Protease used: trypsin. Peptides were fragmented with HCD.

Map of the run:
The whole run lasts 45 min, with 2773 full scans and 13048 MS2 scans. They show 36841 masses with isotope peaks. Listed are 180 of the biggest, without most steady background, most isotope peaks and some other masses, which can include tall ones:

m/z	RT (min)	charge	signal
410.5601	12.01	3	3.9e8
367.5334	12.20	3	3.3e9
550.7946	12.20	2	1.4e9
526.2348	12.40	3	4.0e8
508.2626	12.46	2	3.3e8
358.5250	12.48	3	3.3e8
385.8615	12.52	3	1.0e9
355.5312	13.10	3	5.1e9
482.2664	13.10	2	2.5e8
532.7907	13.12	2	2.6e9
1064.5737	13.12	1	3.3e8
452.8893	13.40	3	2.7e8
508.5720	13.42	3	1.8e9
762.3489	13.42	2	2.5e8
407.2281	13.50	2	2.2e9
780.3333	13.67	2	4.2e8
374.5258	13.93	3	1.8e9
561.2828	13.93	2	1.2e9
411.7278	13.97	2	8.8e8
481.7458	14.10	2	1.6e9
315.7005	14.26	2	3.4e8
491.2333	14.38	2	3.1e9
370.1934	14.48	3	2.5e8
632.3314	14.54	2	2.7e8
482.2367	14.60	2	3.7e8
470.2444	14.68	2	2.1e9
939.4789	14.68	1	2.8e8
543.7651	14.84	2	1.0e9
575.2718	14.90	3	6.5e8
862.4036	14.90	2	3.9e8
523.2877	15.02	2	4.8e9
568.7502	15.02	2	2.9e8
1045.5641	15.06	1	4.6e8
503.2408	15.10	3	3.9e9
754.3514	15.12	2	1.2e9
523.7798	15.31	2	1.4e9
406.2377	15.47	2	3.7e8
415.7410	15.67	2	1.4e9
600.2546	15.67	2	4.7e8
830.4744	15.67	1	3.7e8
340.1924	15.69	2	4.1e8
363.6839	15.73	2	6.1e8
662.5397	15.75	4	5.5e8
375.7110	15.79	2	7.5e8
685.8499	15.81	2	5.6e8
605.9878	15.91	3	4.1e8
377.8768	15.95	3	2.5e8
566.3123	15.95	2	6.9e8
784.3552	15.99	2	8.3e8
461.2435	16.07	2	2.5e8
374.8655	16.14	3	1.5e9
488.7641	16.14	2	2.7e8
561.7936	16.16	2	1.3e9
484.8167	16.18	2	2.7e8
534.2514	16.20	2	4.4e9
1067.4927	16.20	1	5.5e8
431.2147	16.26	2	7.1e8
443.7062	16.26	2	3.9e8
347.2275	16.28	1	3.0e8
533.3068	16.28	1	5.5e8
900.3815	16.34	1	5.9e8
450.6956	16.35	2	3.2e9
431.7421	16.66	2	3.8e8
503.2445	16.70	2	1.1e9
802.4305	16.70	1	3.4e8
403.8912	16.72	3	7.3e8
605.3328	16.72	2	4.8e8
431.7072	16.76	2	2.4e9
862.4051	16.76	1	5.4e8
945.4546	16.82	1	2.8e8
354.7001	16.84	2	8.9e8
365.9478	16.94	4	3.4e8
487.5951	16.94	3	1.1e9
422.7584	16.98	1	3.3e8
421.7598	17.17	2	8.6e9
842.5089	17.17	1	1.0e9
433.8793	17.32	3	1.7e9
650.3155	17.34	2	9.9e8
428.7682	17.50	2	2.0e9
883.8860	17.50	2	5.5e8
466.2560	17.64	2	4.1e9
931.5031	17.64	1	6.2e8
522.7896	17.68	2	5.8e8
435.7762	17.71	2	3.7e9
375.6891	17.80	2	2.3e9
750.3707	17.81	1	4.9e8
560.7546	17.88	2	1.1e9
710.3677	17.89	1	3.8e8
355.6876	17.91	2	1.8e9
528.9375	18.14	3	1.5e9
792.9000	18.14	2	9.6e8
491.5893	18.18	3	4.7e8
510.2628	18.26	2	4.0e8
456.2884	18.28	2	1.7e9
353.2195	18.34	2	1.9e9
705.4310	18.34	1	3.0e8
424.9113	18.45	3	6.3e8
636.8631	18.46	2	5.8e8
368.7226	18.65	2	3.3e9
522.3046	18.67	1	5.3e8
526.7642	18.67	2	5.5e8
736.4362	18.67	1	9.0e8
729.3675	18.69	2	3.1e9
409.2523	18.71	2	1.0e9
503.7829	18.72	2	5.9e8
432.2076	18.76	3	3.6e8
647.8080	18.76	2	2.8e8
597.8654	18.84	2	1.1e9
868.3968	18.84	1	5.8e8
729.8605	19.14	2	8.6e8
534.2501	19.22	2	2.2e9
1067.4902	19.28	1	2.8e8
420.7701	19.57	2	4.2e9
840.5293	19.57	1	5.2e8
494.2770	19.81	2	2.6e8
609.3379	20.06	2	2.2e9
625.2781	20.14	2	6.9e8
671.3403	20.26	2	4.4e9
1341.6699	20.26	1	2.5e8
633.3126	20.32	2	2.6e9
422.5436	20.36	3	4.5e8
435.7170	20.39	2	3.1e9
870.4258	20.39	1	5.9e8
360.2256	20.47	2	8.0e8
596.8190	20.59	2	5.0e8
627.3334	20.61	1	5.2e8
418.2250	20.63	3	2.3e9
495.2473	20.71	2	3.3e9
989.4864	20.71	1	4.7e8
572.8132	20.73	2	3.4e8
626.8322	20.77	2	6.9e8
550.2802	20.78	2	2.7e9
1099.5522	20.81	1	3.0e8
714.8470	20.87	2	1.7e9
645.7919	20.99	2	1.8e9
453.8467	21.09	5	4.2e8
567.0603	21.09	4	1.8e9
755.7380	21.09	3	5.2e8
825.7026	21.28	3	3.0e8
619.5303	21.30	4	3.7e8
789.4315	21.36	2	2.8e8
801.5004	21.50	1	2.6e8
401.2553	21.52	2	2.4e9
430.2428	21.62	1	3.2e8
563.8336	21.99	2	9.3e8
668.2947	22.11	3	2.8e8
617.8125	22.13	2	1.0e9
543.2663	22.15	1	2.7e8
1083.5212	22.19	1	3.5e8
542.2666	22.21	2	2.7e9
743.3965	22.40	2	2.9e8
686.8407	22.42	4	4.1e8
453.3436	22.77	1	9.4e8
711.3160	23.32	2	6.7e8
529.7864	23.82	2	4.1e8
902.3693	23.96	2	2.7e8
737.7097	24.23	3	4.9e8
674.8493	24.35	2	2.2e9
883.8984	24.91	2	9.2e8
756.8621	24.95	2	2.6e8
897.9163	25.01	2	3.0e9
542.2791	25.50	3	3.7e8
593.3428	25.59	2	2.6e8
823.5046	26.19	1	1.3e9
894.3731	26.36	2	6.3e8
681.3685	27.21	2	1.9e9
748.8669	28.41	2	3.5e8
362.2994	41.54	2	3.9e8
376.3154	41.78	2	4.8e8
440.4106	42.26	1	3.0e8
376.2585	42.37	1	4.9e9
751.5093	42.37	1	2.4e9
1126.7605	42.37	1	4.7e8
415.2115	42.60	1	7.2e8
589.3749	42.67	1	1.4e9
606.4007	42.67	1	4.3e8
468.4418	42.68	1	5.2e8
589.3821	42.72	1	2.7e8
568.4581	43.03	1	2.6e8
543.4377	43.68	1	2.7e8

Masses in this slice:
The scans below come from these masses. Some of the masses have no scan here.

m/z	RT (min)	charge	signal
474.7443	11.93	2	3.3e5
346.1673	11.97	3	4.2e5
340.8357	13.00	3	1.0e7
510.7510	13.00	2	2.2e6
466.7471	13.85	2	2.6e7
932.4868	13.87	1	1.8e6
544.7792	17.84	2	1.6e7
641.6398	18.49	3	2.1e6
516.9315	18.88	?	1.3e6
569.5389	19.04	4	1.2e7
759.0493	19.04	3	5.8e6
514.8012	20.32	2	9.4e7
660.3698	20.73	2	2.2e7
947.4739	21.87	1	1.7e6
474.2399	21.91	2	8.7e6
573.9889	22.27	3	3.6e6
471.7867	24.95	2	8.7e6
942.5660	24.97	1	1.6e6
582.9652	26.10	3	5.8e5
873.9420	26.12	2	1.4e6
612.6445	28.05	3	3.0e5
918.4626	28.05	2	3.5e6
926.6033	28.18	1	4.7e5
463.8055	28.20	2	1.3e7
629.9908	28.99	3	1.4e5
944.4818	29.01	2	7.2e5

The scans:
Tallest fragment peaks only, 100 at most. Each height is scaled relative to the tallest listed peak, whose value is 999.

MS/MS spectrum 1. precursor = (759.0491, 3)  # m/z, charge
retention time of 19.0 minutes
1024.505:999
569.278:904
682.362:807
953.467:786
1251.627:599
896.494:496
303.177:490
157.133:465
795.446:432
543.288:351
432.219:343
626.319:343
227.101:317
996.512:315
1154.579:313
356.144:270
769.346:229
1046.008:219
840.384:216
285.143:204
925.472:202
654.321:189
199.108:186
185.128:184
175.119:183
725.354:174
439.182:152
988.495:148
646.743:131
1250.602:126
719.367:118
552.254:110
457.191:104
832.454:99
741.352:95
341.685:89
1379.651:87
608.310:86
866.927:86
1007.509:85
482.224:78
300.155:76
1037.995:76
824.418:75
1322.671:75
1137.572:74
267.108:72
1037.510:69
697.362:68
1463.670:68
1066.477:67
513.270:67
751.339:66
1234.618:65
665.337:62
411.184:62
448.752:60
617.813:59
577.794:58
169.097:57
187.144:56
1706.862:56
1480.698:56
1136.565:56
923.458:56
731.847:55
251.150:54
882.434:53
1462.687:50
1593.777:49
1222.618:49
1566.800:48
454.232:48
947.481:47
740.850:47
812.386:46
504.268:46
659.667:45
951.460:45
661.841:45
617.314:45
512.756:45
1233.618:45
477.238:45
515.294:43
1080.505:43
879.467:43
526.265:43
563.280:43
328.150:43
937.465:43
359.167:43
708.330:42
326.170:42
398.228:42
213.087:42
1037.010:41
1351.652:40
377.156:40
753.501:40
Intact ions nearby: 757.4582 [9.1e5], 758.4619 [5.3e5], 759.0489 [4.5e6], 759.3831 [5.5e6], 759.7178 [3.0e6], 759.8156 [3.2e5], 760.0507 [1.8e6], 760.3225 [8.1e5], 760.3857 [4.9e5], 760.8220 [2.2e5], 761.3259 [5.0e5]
Ranking:
1) ALDSRPPSEAPEETLLHEQR, 0.99
Ions assigned: a2 = 157.133, internal AP = 169.097, y1 = 175.119, b2 = 185.128, internal PE-CO = 199.108, internal PE = 227.101, internal LH = 251.150, internal HE = 267.108, y4²⁺ = 285.143, b3 = 300.155, y2 = 303.177, y5²⁺ = 341.685, internal PEE = 356.144, internal DSR = 359.167, y6²⁺ = 398.228, y3 = 432.219, y7²⁺ = 448.752, internal PEET = 457.191, b9²⁺ = 477.238, internal PPSEA = 482.224, y8-H2O²⁺ = 504.268, b10²⁺ = 512.756, y8²⁺ = 513.270, a5 = 515.294, b5-NH3 = 526.265, b5 = 543.288, y4-NH3 = 552.254, y4 = 569.278, y9²⁺ = 577.794, y10-H2O²⁺ = 617.314, y10-H2O²⁺ 13C = 617.813, y10²⁺ = 626.319, y11²⁺ = 661.841, y5-NH3 = 665.337, y5 = 682.362, b14-H2O²⁺ = 731.847, b14²⁺ = 740.850, y6 = 795.446, b8 = 824.418, y15²⁺ = 866.927, y7-NH3 = 879.467, y7 = 896.494, a9 = 925.472, b9 = 953.467, y17²⁺ = 988.495, a10 = 996.512, b10 = 1024.505, y18-H2O²⁺ = 1037.010, y18-H2O²⁺ 13C = 1037.510, y18²⁺ = 1046.008, y9-H2O = 1136.565, y9-H2O 13C = 1137.572, y9 = 1154.579, y10-H2O = 1233.618, y10-H2O 13C = 1234.618, b12 = 1250.602, y10 = 1251.627, y11 = 1322.671, a13 = 1351.652, b13 = 1379.651, b14-H2O = 1462.687, b14-NH3 = 1463.670, b14 = 1480.698, b15 = 1593.777, b16 = 1706.862

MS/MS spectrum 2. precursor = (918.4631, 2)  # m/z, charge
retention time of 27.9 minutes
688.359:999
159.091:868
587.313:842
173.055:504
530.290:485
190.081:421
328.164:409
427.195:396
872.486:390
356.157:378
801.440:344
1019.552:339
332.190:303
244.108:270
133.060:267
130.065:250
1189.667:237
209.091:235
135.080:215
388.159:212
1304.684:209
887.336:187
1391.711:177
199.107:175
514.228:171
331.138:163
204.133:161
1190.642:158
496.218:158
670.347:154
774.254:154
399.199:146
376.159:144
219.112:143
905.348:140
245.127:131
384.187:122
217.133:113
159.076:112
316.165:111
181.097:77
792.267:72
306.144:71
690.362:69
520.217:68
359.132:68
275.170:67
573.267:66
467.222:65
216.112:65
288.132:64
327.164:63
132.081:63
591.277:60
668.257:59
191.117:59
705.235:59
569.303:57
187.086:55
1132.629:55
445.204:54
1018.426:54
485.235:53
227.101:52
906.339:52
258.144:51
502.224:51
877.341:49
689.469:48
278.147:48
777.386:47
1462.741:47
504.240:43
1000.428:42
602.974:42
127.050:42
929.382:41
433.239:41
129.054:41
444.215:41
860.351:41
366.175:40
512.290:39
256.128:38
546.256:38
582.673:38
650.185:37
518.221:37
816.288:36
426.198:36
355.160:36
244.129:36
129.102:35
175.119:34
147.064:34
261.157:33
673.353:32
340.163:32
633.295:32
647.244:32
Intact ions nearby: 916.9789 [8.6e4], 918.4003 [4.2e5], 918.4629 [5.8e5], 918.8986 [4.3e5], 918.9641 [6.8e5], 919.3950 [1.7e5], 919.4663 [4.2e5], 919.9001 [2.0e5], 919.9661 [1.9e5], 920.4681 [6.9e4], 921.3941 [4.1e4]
Ranking:
1) EPFASN(deam)GLFAITGPTGAGK, 0.98
Ions assigned: y1-H2O = 129.102, internal AS = 159.076, internal N(deam)G = 173.055, internal FA-CO = 191.117, a2 = 199.107, y2 = 204.133, b2-H2O = 209.091, internal PF-CO = 217.133, internal FA = 219.112, b2 = 227.101, internal PF = 245.127, internal TGP = 256.128, y3-NH3 = 258.144, internal LF = 261.157, y3 = 275.170, internal FAS-H2O = 288.132, internal FAS = 306.144, internal PFA = 316.165, internal PTGA = 327.164, y4 = 332.190, b3-H2O = 356.157, internal PTGAG = 384.187, b4-H2O = 427.195, y5 = 433.239, b4 = 445.204, y6-H2O = 512.290, b5-H2O = 514.228, internal PFASN(deam) = 518.221, y6 = 530.290, y7-H2O = 569.303, y7 = 587.313, y8-H2O = 670.347, y8 = 688.359, y9 = 801.440, y10 = 872.486, y11 = 1019.552, y12 = 1132.629, y13 = 1189.667, y14 = 1304.684, y15 = 1391.711, y16 = 1462.741

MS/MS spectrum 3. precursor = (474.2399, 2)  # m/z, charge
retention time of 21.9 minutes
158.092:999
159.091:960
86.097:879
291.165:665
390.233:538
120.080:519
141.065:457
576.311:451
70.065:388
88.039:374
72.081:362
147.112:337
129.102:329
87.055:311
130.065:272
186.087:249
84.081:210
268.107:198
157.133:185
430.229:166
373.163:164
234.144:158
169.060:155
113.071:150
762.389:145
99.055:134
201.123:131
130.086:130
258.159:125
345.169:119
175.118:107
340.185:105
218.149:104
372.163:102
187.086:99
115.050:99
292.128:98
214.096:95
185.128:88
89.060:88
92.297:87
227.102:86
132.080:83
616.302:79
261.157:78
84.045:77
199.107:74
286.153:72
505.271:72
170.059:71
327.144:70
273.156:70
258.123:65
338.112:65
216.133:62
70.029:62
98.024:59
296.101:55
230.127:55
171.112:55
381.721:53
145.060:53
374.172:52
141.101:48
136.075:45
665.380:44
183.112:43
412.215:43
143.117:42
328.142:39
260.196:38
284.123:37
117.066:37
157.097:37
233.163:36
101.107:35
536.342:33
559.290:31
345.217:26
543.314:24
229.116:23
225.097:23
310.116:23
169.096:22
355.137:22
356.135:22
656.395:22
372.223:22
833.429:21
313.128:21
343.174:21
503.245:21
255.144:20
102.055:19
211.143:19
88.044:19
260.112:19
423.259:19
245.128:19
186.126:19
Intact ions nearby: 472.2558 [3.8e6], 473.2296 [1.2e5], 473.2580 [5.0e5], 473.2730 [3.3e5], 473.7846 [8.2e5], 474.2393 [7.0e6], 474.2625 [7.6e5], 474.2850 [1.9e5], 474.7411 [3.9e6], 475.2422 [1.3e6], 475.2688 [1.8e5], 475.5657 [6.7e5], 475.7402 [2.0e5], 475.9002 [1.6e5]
Ranking:
1) NAWWVGSK, 0.99
Ions assigned: imm. V = 72.081, imm. K-NH3 = 84.081, a1 = 87.055, imm. K = 101.107, internal GS-CO = 117.066, y1-H2O = 129.102, y1-NH3 = 130.086, internal GS = 145.060, y1 = 147.112, internal VG = 157.097, a2 = 158.092, imm. W = 159.091, b2-NH3 = 169.060, b2 = 186.087, y2-H2O = 216.133, internal AW-CO = 230.127, y2 = 234.144, internal AW = 258.123, internal WV-CO = 258.159, y3-H2O = 273.156, internal WV = 286.153, y3 = 291.165, internal WVG = 343.174, internal WW-CO = 345.169, b3-NH3 = 355.137, b3 = 372.163, y4-H2O = 372.223, internal WW = 373.163, y4 = 390.233, y5-NH3 = 559.290, y5 = 576.311, y6 = 762.389, y7 = 833.429

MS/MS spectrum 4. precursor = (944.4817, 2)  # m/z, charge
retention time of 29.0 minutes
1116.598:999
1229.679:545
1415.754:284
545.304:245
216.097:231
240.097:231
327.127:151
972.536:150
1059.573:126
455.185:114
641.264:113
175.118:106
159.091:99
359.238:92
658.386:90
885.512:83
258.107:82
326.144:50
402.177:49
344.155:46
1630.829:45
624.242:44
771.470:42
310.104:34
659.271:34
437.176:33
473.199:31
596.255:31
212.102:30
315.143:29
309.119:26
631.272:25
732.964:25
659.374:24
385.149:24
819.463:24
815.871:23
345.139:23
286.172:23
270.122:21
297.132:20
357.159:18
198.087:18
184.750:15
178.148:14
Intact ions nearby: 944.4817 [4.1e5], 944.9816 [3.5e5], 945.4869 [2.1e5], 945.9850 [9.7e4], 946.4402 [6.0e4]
Ranking:
1) EQSQWLGSSNLLGEALR, 0.99
Ions assigned: imm. W = 159.091, y1 = 175.118, internal QS-H2O = 198.087, internal QS = 216.097, b2-H2O = 240.097, b2 = 258.107, internal QW = 315.143, internal QSQ-H2O = 326.144, b3-H2O = 327.127, internal QSQ = 344.155, b3 = 345.139, y3 = 359.238, internal SQW = 402.177, b4-H2O = 455.185, b4 = 473.199, y5 = 545.304, b5-H2O = 641.264, y6 = 658.386, b5 = 659.271, y7 = 771.470, y8 = 885.512, y9 = 972.536, y10 = 1059.573, y11 = 1116.598, y12 = 1229.679, y13 = 1415.754, y15 = 1630.829

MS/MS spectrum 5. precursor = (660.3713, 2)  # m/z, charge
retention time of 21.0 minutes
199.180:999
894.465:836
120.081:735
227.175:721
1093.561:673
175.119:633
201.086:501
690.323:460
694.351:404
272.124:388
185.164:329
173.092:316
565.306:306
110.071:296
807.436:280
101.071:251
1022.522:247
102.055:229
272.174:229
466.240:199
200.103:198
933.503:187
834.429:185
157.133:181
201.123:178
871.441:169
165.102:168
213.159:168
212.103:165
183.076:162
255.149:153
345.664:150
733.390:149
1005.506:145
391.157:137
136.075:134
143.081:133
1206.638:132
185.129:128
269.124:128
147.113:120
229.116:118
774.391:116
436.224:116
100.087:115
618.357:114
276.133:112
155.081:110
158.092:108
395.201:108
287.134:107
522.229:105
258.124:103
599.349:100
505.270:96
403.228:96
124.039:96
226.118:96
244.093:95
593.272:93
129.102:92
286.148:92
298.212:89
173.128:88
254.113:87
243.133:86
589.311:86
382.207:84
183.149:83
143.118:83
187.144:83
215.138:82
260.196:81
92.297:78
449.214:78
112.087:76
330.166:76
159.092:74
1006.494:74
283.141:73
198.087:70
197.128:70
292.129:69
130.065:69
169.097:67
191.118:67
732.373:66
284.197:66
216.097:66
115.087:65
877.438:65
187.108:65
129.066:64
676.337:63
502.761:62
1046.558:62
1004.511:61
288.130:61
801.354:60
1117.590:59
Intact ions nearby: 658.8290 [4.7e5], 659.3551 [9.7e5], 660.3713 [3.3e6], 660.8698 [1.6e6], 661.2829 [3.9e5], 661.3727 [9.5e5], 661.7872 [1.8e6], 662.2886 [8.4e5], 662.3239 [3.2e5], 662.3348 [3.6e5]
Ranking:
1) ILAQSIEVYQR, 0.99
Ions assigned: imm. Q = 101.071, imm. E = 102.055, imm. R-NH3 = 112.087, imm. Y = 136.075, y1-NH3 = 158.092, y1 = 175.119, a2 = 199.180, b2 = 227.175, internal AQS-H2O = 269.124, y2-NH3 = 286.148, internal AQS = 287.134, b3 = 298.212, internal SIE = 330.166, y3-NH3 = 449.214, y3 = 466.240, y8-H2O²⁺ = 502.761, y4 = 565.306, y5-H2O = 676.337, y5 = 694.351, y6 = 807.436, y7-NH3 = 877.438, y7 = 894.465, y8-H2O = 1004.511, y8-NH3 = 1005.506, y8 = 1022.522, y9 = 1093.561, y10 = 1206.638

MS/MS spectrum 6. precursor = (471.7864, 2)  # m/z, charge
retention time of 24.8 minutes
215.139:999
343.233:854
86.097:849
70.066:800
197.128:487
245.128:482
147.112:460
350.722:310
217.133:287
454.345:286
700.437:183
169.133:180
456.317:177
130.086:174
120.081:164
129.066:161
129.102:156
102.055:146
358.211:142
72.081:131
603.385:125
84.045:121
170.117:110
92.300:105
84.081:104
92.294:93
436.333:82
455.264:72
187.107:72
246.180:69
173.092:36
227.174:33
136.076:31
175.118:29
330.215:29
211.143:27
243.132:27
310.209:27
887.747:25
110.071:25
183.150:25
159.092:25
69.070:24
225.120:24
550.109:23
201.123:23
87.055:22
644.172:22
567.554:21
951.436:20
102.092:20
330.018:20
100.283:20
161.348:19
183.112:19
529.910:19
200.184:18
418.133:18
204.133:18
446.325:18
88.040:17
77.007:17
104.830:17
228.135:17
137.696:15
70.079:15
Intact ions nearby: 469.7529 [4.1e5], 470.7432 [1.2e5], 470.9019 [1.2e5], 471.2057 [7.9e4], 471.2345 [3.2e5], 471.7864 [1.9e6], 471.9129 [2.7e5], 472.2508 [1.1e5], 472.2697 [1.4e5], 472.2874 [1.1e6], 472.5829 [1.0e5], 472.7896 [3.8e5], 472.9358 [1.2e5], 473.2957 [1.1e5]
Ranking:
1) EIPFIPVK, 0.99
Ions assigned: imm. P = 70.066, imm. V = 72.081, imm. E-H2O = 84.045, imm. K-NH3 = 84.081, imm. L/I = 86.097, a1 = 102.055, imm. F = 120.081, y1-H2O = 129.102, y1-NH3 = 130.086, y1 = 147.112, internal PV-CO = 169.133, internal IP-CO = 183.150, internal PV = 197.128, internal IP = 211.143, a2 = 215.139, internal PF-CO = 217.133, b2-H2O = 225.120, b2 = 243.132, internal PF = 245.128, y2 = 246.180, internal IPV = 310.209, y3 = 343.233, y6²⁺ = 350.722, internal IPF = 358.211, internal PFIP = 455.264, y4 = 456.317, y5 = 603.385, y6 = 700.437

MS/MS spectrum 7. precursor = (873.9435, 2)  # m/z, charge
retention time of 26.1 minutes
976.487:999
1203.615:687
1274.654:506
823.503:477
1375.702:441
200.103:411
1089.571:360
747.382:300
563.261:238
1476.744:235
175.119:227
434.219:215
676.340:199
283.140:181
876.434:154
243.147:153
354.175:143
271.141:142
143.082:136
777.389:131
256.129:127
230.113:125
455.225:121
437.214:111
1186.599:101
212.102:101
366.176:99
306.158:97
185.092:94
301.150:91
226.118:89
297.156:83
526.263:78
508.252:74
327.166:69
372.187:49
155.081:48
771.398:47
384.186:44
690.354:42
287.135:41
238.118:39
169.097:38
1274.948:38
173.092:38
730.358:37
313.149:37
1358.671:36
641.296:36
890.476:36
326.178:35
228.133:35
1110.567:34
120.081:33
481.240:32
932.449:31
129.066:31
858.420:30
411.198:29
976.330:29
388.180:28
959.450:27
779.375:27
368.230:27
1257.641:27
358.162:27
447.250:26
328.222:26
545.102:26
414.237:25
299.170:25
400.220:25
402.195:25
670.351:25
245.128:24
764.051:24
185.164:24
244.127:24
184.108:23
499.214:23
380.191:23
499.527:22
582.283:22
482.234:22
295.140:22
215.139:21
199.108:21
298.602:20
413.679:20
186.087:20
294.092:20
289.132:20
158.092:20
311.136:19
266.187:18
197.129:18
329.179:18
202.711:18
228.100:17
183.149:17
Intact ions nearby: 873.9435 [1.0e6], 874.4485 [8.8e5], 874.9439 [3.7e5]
Ranking:
1) AAGATTANITQAIEQMR, 0.99
Ions assigned: internal AG = 129.066, b2 = 143.082, internal AT-H2O = 155.081, y1-NH3 = 158.092, internal AT = 173.092, y1 = 175.119, internal AN = 186.087, internal IT-H2O = 197.129, b3 = 200.103, internal TQ-H2O = 212.102, internal IT = 215.139, internal NI = 228.133, internal TQ = 230.113, a4 = 243.147, b4 = 271.141, internal TQA-H2O = 283.140, internal TAN = 287.135, y2-NH3 = 289.132, internal ANI = 299.170, internal TQA = 301.150, y2 = 306.158, internal NIT = 329.179, b5-H2O = 354.175, b5 = 372.187, internal TTAN = 388.180, internal TANI = 400.220, internal ITQA = 414.237, y3 = 434.219, b6-H2O = 455.225, b7-H2O = 526.263, y4 = 563.261, y5 = 676.340, y6-NH3 = 730.358, y6 = 747.382, b9 = 771.398, y7-NH3 = 858.420, y8 = 976.487, y9 = 1089.571, y10 = 1203.615, y11 = 1274.654, y12-NH3 = 1358.671, y12 = 1375.702, y13 = 1476.744

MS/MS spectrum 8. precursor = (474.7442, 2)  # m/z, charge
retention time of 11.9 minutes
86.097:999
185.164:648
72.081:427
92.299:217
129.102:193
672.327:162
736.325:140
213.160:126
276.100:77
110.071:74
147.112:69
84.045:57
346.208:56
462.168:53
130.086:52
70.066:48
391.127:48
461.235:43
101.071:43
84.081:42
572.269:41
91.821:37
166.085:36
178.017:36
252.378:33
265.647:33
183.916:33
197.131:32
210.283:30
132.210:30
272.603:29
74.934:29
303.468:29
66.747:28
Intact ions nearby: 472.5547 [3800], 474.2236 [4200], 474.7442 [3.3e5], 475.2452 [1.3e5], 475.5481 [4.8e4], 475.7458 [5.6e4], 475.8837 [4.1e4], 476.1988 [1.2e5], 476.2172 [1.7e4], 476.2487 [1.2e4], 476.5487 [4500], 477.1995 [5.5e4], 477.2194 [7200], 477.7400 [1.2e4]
Ranking:
1) LVM(ox)QDAQK, 0.98
Ions assigned: imm. V = 72.081, imm. Q-NH3 = 84.045, imm. K-NH3 = 84.081, imm. L/I = 86.097, imm. Q = 101.071, y1-H2O = 129.102, y1-NH3 = 130.086, y1 = 147.112, a2 = 185.164, b2 = 213.160, internal M(ox)Q = 276.100, y3 = 346.208, internal M(ox)QD = 391.127, y4 = 461.235, internal M(ox)QDA = 462.168, y5-NH3 = 572.269, y6-CH4SO = 672.327, y6 = 736.325

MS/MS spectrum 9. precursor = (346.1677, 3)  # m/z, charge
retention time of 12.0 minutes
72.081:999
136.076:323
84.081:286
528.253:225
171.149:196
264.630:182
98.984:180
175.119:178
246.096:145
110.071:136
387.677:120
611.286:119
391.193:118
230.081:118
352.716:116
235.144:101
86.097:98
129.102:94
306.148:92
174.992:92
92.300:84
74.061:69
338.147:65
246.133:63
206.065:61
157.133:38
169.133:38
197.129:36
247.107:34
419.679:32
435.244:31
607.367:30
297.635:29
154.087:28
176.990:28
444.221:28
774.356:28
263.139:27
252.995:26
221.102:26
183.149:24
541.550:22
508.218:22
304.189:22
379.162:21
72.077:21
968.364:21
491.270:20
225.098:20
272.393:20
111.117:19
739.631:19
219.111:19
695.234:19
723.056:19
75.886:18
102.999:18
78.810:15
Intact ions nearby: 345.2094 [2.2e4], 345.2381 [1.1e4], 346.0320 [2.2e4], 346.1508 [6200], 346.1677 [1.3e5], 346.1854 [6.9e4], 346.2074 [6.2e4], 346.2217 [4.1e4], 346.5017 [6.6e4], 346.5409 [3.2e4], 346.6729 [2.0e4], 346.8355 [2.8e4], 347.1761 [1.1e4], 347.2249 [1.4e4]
Ranking:
1) VVYM(ox)HSER, 0.99
Ions assigned: imm. V = 72.081, imm. H = 110.071, imm. Y = 136.076, a2 = 171.149, y1 = 175.119, internal HS = 225.098, internal VY-CO = 235.144, internal VY = 263.139, y4²⁺ = 264.630, y5-CH4SO²⁺ = 306.148, y5²⁺ = 338.147, y6-CH4SO²⁺ = 387.677, y3 = 391.193, y6²⁺ = 419.679, y4 = 528.253, y5-CH4SO = 611.286, y6-CH4SO = 774.356

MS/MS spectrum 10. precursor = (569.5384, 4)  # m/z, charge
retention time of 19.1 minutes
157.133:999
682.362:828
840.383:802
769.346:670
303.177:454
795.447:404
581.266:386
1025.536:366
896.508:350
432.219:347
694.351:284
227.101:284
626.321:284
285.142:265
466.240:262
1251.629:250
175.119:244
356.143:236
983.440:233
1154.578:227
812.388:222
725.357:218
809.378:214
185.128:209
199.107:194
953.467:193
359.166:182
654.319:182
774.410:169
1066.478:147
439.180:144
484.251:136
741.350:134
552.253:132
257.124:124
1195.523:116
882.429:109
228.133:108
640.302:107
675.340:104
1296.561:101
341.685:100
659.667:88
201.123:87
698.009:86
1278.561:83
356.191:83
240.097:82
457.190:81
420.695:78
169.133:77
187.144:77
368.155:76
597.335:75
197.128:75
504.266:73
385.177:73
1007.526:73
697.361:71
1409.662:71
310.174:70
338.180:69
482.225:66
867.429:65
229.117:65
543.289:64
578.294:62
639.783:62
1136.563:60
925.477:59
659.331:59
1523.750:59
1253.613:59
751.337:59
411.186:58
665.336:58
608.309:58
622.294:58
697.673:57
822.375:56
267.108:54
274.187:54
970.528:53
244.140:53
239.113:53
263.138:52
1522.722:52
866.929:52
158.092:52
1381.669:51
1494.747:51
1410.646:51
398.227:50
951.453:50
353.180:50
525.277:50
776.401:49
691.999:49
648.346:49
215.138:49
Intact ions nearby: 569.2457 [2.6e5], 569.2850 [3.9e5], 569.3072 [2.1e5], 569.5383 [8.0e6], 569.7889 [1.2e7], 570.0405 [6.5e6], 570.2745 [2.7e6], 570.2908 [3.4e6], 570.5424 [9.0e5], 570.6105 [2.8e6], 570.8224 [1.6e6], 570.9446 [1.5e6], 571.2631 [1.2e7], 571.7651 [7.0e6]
The same neutral mass as scan 1, in a different charge state and at about the same time. The peaks in common include that scan's y5, y5²⁺, y6, y6²⁺, y9, y10, y10²⁺ and y15²⁺.
Ranking:
1) ALDSRPPSEAPEETLLHEQR, 0.99
Ions assigned: a2 = 157.133, y1-NH3 = 158.092, y1 = 175.119, b2 = 185.128, internal TL-CO = 187.144, internal TL-H2O = 197.128, internal PE-CO = 199.107, internal LD-CO = 201.123, internal TL = 215.138, internal PE = 227.101, internal LD = 229.117, internal HE-CO = 239.113, internal SR = 244.140, internal HE = 267.108, y4²⁺ = 285.142, y2 = 303.177, y5²⁺ = 341.685, internal PEE = 356.143, internal DSR = 359.166, y6²⁺ = 398.227, internal PPSE = 411.186, y3 = 432.219, internal PEET = 457.190, internal PPSEA = 482.225, y8-H2O²⁺ = 504.266, b5-H2O = 525.277, b5 = 543.289, y4-NH3 = 552.253, y10²⁺ = 626.321, y17³⁺ = 659.331, y17³⁺ 13C = 659.667, y5-NH3 = 665.336, y5 = 682.362, y18³⁺ = 697.673, y18³⁺ 13C = 698.009, y6 = 795.447, y15²⁺ = 866.929, y15²⁺ 13C = 867.429, a9 = 925.477, b9 = 953.467, y8-H2O = 1007.526, y8 = 1025.536, y9-H2O = 1136.563, y9 = 1154.578, y10 = 1251.629

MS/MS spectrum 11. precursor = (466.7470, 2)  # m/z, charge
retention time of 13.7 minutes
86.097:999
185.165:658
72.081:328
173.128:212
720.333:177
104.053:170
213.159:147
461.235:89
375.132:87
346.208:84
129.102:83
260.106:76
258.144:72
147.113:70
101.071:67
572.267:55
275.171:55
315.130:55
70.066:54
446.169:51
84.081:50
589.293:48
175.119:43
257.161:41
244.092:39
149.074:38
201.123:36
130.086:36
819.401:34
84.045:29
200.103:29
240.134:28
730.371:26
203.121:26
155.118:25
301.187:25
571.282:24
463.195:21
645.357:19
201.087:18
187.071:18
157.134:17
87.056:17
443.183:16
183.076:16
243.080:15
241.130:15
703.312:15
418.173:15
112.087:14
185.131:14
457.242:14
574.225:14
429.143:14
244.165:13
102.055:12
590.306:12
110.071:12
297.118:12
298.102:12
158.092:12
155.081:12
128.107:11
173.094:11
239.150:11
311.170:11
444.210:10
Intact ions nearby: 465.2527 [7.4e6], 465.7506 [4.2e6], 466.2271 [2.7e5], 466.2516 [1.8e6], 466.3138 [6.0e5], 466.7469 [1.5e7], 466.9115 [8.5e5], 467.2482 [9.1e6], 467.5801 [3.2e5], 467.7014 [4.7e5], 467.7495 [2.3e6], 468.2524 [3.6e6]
Against scan 8, this peptide measures about 15.99 Da lighter. Recurring here: scan 8's b2, y1, y3 and y4. Shifted by that mass: scan 8's y6 to 720.333.
Ranking:
1) LVMQDAQK, 0.99
Ions assigned: imm. V = 72.081, imm. Q-NH3 = 84.045, imm. K-NH3 = 84.081, imm. L/I = 86.097, imm. Q = 101.071, imm. M = 104.053, y1-H2O = 129.102, y1-NH3 = 130.086, y1 = 147.113, a2 = 185.165, internal DA = 187.071, internal AQ = 200.103, b2 = 213.159, internal QD = 244.092, y2-H2O = 257.161, y2-NH3 = 258.144, internal MQ = 260.106, y2 = 275.171, internal QDA = 315.130, y3 = 346.208, internal MQD = 375.132, y4-NH3 = 444.210, internal MQDA = 446.169, y4 = 461.235, y5-H2O = 571.282, y5-NH3 = 572.267, y5 = 589.293, y6-NH3 = 703.312, y6 = 720.333, y7 = 819.401

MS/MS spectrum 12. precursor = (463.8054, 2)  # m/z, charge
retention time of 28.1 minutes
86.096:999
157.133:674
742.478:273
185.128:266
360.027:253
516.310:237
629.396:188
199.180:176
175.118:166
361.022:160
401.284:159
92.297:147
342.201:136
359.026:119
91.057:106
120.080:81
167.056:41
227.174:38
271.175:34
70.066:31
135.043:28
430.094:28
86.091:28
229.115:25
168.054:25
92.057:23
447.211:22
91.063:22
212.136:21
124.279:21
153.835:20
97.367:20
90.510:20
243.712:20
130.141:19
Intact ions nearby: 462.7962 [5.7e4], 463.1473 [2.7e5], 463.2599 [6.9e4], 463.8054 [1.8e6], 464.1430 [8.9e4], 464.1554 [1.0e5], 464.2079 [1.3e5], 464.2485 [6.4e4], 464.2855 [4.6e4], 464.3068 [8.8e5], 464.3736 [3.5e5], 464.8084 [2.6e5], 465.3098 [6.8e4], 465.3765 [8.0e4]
Ranking:
1) AILIDLIR, 0.99
Ions assigned: imm. L/I = 86.096, a2 = 157.133, y1 = 175.118, b2 = 185.128, internal IL-CO = 199.180, internal IL = 227.174, internal ID = 229.115, y2-NH3 = 271.175, internal LID = 342.201, y3 = 401.284, y4 = 516.310, y5 = 629.396, y6 = 742.478

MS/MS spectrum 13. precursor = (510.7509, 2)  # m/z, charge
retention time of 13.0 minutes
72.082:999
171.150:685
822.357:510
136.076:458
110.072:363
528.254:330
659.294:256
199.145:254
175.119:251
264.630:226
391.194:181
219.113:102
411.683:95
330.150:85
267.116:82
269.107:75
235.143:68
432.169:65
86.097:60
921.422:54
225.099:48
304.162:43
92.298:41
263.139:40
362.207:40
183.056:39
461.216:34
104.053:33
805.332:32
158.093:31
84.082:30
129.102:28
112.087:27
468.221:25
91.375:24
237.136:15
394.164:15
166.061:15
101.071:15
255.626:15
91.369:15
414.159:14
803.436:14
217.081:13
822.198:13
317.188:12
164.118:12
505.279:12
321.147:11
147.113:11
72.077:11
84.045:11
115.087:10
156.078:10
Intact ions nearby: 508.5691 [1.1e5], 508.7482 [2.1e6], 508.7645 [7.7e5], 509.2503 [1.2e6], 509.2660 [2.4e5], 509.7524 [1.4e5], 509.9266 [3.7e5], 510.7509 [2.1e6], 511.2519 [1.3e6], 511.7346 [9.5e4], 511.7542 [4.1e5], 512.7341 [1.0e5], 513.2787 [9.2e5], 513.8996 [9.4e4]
Relative to scan 9, the neutral mass is about 15.99 Da lighter. Recurring here: that scan's y1, y3, y4 and y4²⁺. Shifted by that mass, divided by the ion's charge: scan 9's y5²⁺ to 330.150, y6²⁺ to 411.683.
Ranking:
1) VVYMHSER, 0.99
Ions assigned: imm. V = 72.082, imm. E-H2O = 84.045, imm. M = 104.053, imm. H = 110.072, imm. R-NH3 = 112.087, imm. Y = 136.076, y1-NH3 = 158.093, a2 = 171.150, y1 = 175.119, b2 = 199.145, internal SE = 217.081, internal HS = 225.099, internal VY-CO = 235.143, y4-H2O²⁺ = 255.626, internal VY = 263.139, y4²⁺ = 264.630, internal MH = 269.107, y2 = 304.162, y5-H2O²⁺ = 321.147, y5²⁺ = 330.150, b3 = 362.207, y3 = 391.194, y6²⁺ = 411.683, internal YMH = 432.169, y7²⁺ = 461.216, y4 = 528.254, y5 = 659.294, y6-NH3 = 805.332, y6 = 822.357, y7 = 921.422

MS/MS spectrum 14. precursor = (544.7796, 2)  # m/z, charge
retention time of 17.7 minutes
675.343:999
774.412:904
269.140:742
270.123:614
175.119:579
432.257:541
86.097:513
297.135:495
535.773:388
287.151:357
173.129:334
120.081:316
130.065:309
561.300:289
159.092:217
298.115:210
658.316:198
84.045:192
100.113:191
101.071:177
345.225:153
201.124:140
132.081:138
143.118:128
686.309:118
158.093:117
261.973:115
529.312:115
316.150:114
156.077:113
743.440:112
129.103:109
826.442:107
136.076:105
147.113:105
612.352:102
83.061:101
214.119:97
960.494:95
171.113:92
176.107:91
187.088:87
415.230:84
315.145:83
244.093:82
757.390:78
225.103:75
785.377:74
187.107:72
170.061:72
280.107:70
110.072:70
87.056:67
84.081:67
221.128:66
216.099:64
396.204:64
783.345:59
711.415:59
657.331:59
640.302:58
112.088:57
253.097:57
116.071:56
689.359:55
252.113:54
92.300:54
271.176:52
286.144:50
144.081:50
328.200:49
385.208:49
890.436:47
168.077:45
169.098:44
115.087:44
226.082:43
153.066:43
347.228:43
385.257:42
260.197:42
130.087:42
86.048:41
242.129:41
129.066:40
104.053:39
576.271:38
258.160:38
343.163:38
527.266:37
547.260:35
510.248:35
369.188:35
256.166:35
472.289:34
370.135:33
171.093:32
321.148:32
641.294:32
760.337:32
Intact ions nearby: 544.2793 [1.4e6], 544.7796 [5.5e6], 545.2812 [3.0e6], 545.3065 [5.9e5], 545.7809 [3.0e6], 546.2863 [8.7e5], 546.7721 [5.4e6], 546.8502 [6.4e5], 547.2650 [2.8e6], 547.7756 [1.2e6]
Ranking:
1) QWVNESGIR, 0.99
Ions assigned: imm. E-H2O = 84.045, imm. L/I = 86.097, imm. N = 87.056, a1 = 101.071, imm. R-NH3 = 112.088, internal GI-CO = 143.118, y1-NH3 = 158.093, imm. W = 159.092, internal GI = 171.113, y1 = 175.119, internal VN = 214.119, internal NE-CO = 216.099, internal NE-H2O = 226.082, internal NE = 244.093, y2-NH3 = 271.176, a2 = 287.151, b2-H2O = 297.135, b2 = 315.145, y3-NH3 = 328.200, internal VNE = 343.163, y3 = 345.225, b3-H2O = 396.204, y4-NH3 = 415.230, y4 = 432.257, b4-H2O = 510.248, precursor-H2O²⁺ = 535.773, y5 = 561.300, y6-H2O = 657.331, y6-NH3 = 658.316, y6 = 675.343, y7-NH3 = 757.390, y7 = 774.412, b7-H2O = 783.345, y8 = 960.494

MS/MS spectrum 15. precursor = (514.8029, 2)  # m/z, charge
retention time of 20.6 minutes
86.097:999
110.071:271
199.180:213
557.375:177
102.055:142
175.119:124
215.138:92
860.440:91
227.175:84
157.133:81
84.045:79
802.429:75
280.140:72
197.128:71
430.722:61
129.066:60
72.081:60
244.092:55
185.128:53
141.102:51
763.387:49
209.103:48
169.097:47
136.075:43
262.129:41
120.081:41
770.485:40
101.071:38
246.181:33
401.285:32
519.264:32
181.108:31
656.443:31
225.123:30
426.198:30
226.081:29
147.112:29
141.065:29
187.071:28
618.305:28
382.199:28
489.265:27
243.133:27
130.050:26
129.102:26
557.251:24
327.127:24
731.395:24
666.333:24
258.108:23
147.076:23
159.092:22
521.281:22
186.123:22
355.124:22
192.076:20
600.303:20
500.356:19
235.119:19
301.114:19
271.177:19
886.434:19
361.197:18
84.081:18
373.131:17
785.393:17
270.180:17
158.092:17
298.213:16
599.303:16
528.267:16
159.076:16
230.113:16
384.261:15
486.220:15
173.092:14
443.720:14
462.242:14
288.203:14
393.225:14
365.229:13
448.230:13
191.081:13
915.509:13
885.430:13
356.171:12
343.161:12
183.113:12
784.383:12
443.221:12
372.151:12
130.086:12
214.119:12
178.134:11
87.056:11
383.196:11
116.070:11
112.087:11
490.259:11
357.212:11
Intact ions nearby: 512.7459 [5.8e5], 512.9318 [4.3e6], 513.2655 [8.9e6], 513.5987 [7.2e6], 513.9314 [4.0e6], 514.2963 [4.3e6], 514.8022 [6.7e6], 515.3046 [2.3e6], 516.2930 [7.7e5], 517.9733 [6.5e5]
Ranking:
1) LLALENEVK, 0.99
Ions assigned: imm. V = 72.081, imm. E-H2O = 84.045, imm. K-NH3 = 84.081, imm. L/I = 86.097, imm. N = 87.056, imm. E = 102.055, y1-H2O = 129.102, y1-NH3 = 130.086, y1 = 147.112, a2 = 199.180, b2 = 227.175, y2 = 246.181, b3 = 298.213, internal NEV = 343.161, internal ENE-H2O = 355.124, y3-H2O = 357.212, internal ENE = 373.131, internal LENE = 486.220, y4 = 489.265, y5-H2O = 600.303, y5 = 618.305, y6 = 731.395, y7-NH3 = 785.393, y7 = 802.429, y8 = 915.509
Probably mixed in: AGENVGVLLR, 2+, precursor 514.30. Ions: b2 = 129.066, y1 = 175.119, b3 = 258.108, y2 = 288.203, b4 = 372.151, y3 = 401.285, y4 = 500.356, y5 = 557.375, y6 = 656.443, y7 = 770.485

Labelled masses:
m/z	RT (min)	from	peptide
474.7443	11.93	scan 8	LVM(ox)QDAQK
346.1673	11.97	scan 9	VVYM(ox)HSER
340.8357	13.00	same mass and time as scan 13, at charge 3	VVYMHSER
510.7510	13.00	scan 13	VVYMHSER
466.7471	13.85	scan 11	LVMQDAQK
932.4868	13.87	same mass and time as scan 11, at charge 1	LVMQDAQK
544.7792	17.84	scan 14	QWVNESGIR
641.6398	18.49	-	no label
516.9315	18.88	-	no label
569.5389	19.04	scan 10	ALDSRPPSEAPEETLLHEQR
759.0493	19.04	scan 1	ALDSRPPSEAPEETLLHEQR
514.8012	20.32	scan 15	LLALENEVK
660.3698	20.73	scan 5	ILAQSIEVYQR
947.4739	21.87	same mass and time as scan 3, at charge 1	NAWWVGSK
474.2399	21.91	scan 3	NAWWVGSK
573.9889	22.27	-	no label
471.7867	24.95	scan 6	EIPFIPVK
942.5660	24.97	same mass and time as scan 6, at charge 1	EIPFIPVK
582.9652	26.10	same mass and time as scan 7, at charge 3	AAGATTANITQAIEQMR
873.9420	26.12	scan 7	AAGATTANITQAIEQMR
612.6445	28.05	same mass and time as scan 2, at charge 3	EPFASN(deam)GLFAITGPTGAGK
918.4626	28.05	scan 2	EPFASN(deam)GLFAITGPTGAGK
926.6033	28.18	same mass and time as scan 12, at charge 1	AILIDLIR
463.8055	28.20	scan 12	AILIDLIR
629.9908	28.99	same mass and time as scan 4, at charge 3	EQSQWLGSSNLLGEALR
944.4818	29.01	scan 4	EQSQWLGSSNLLGEALR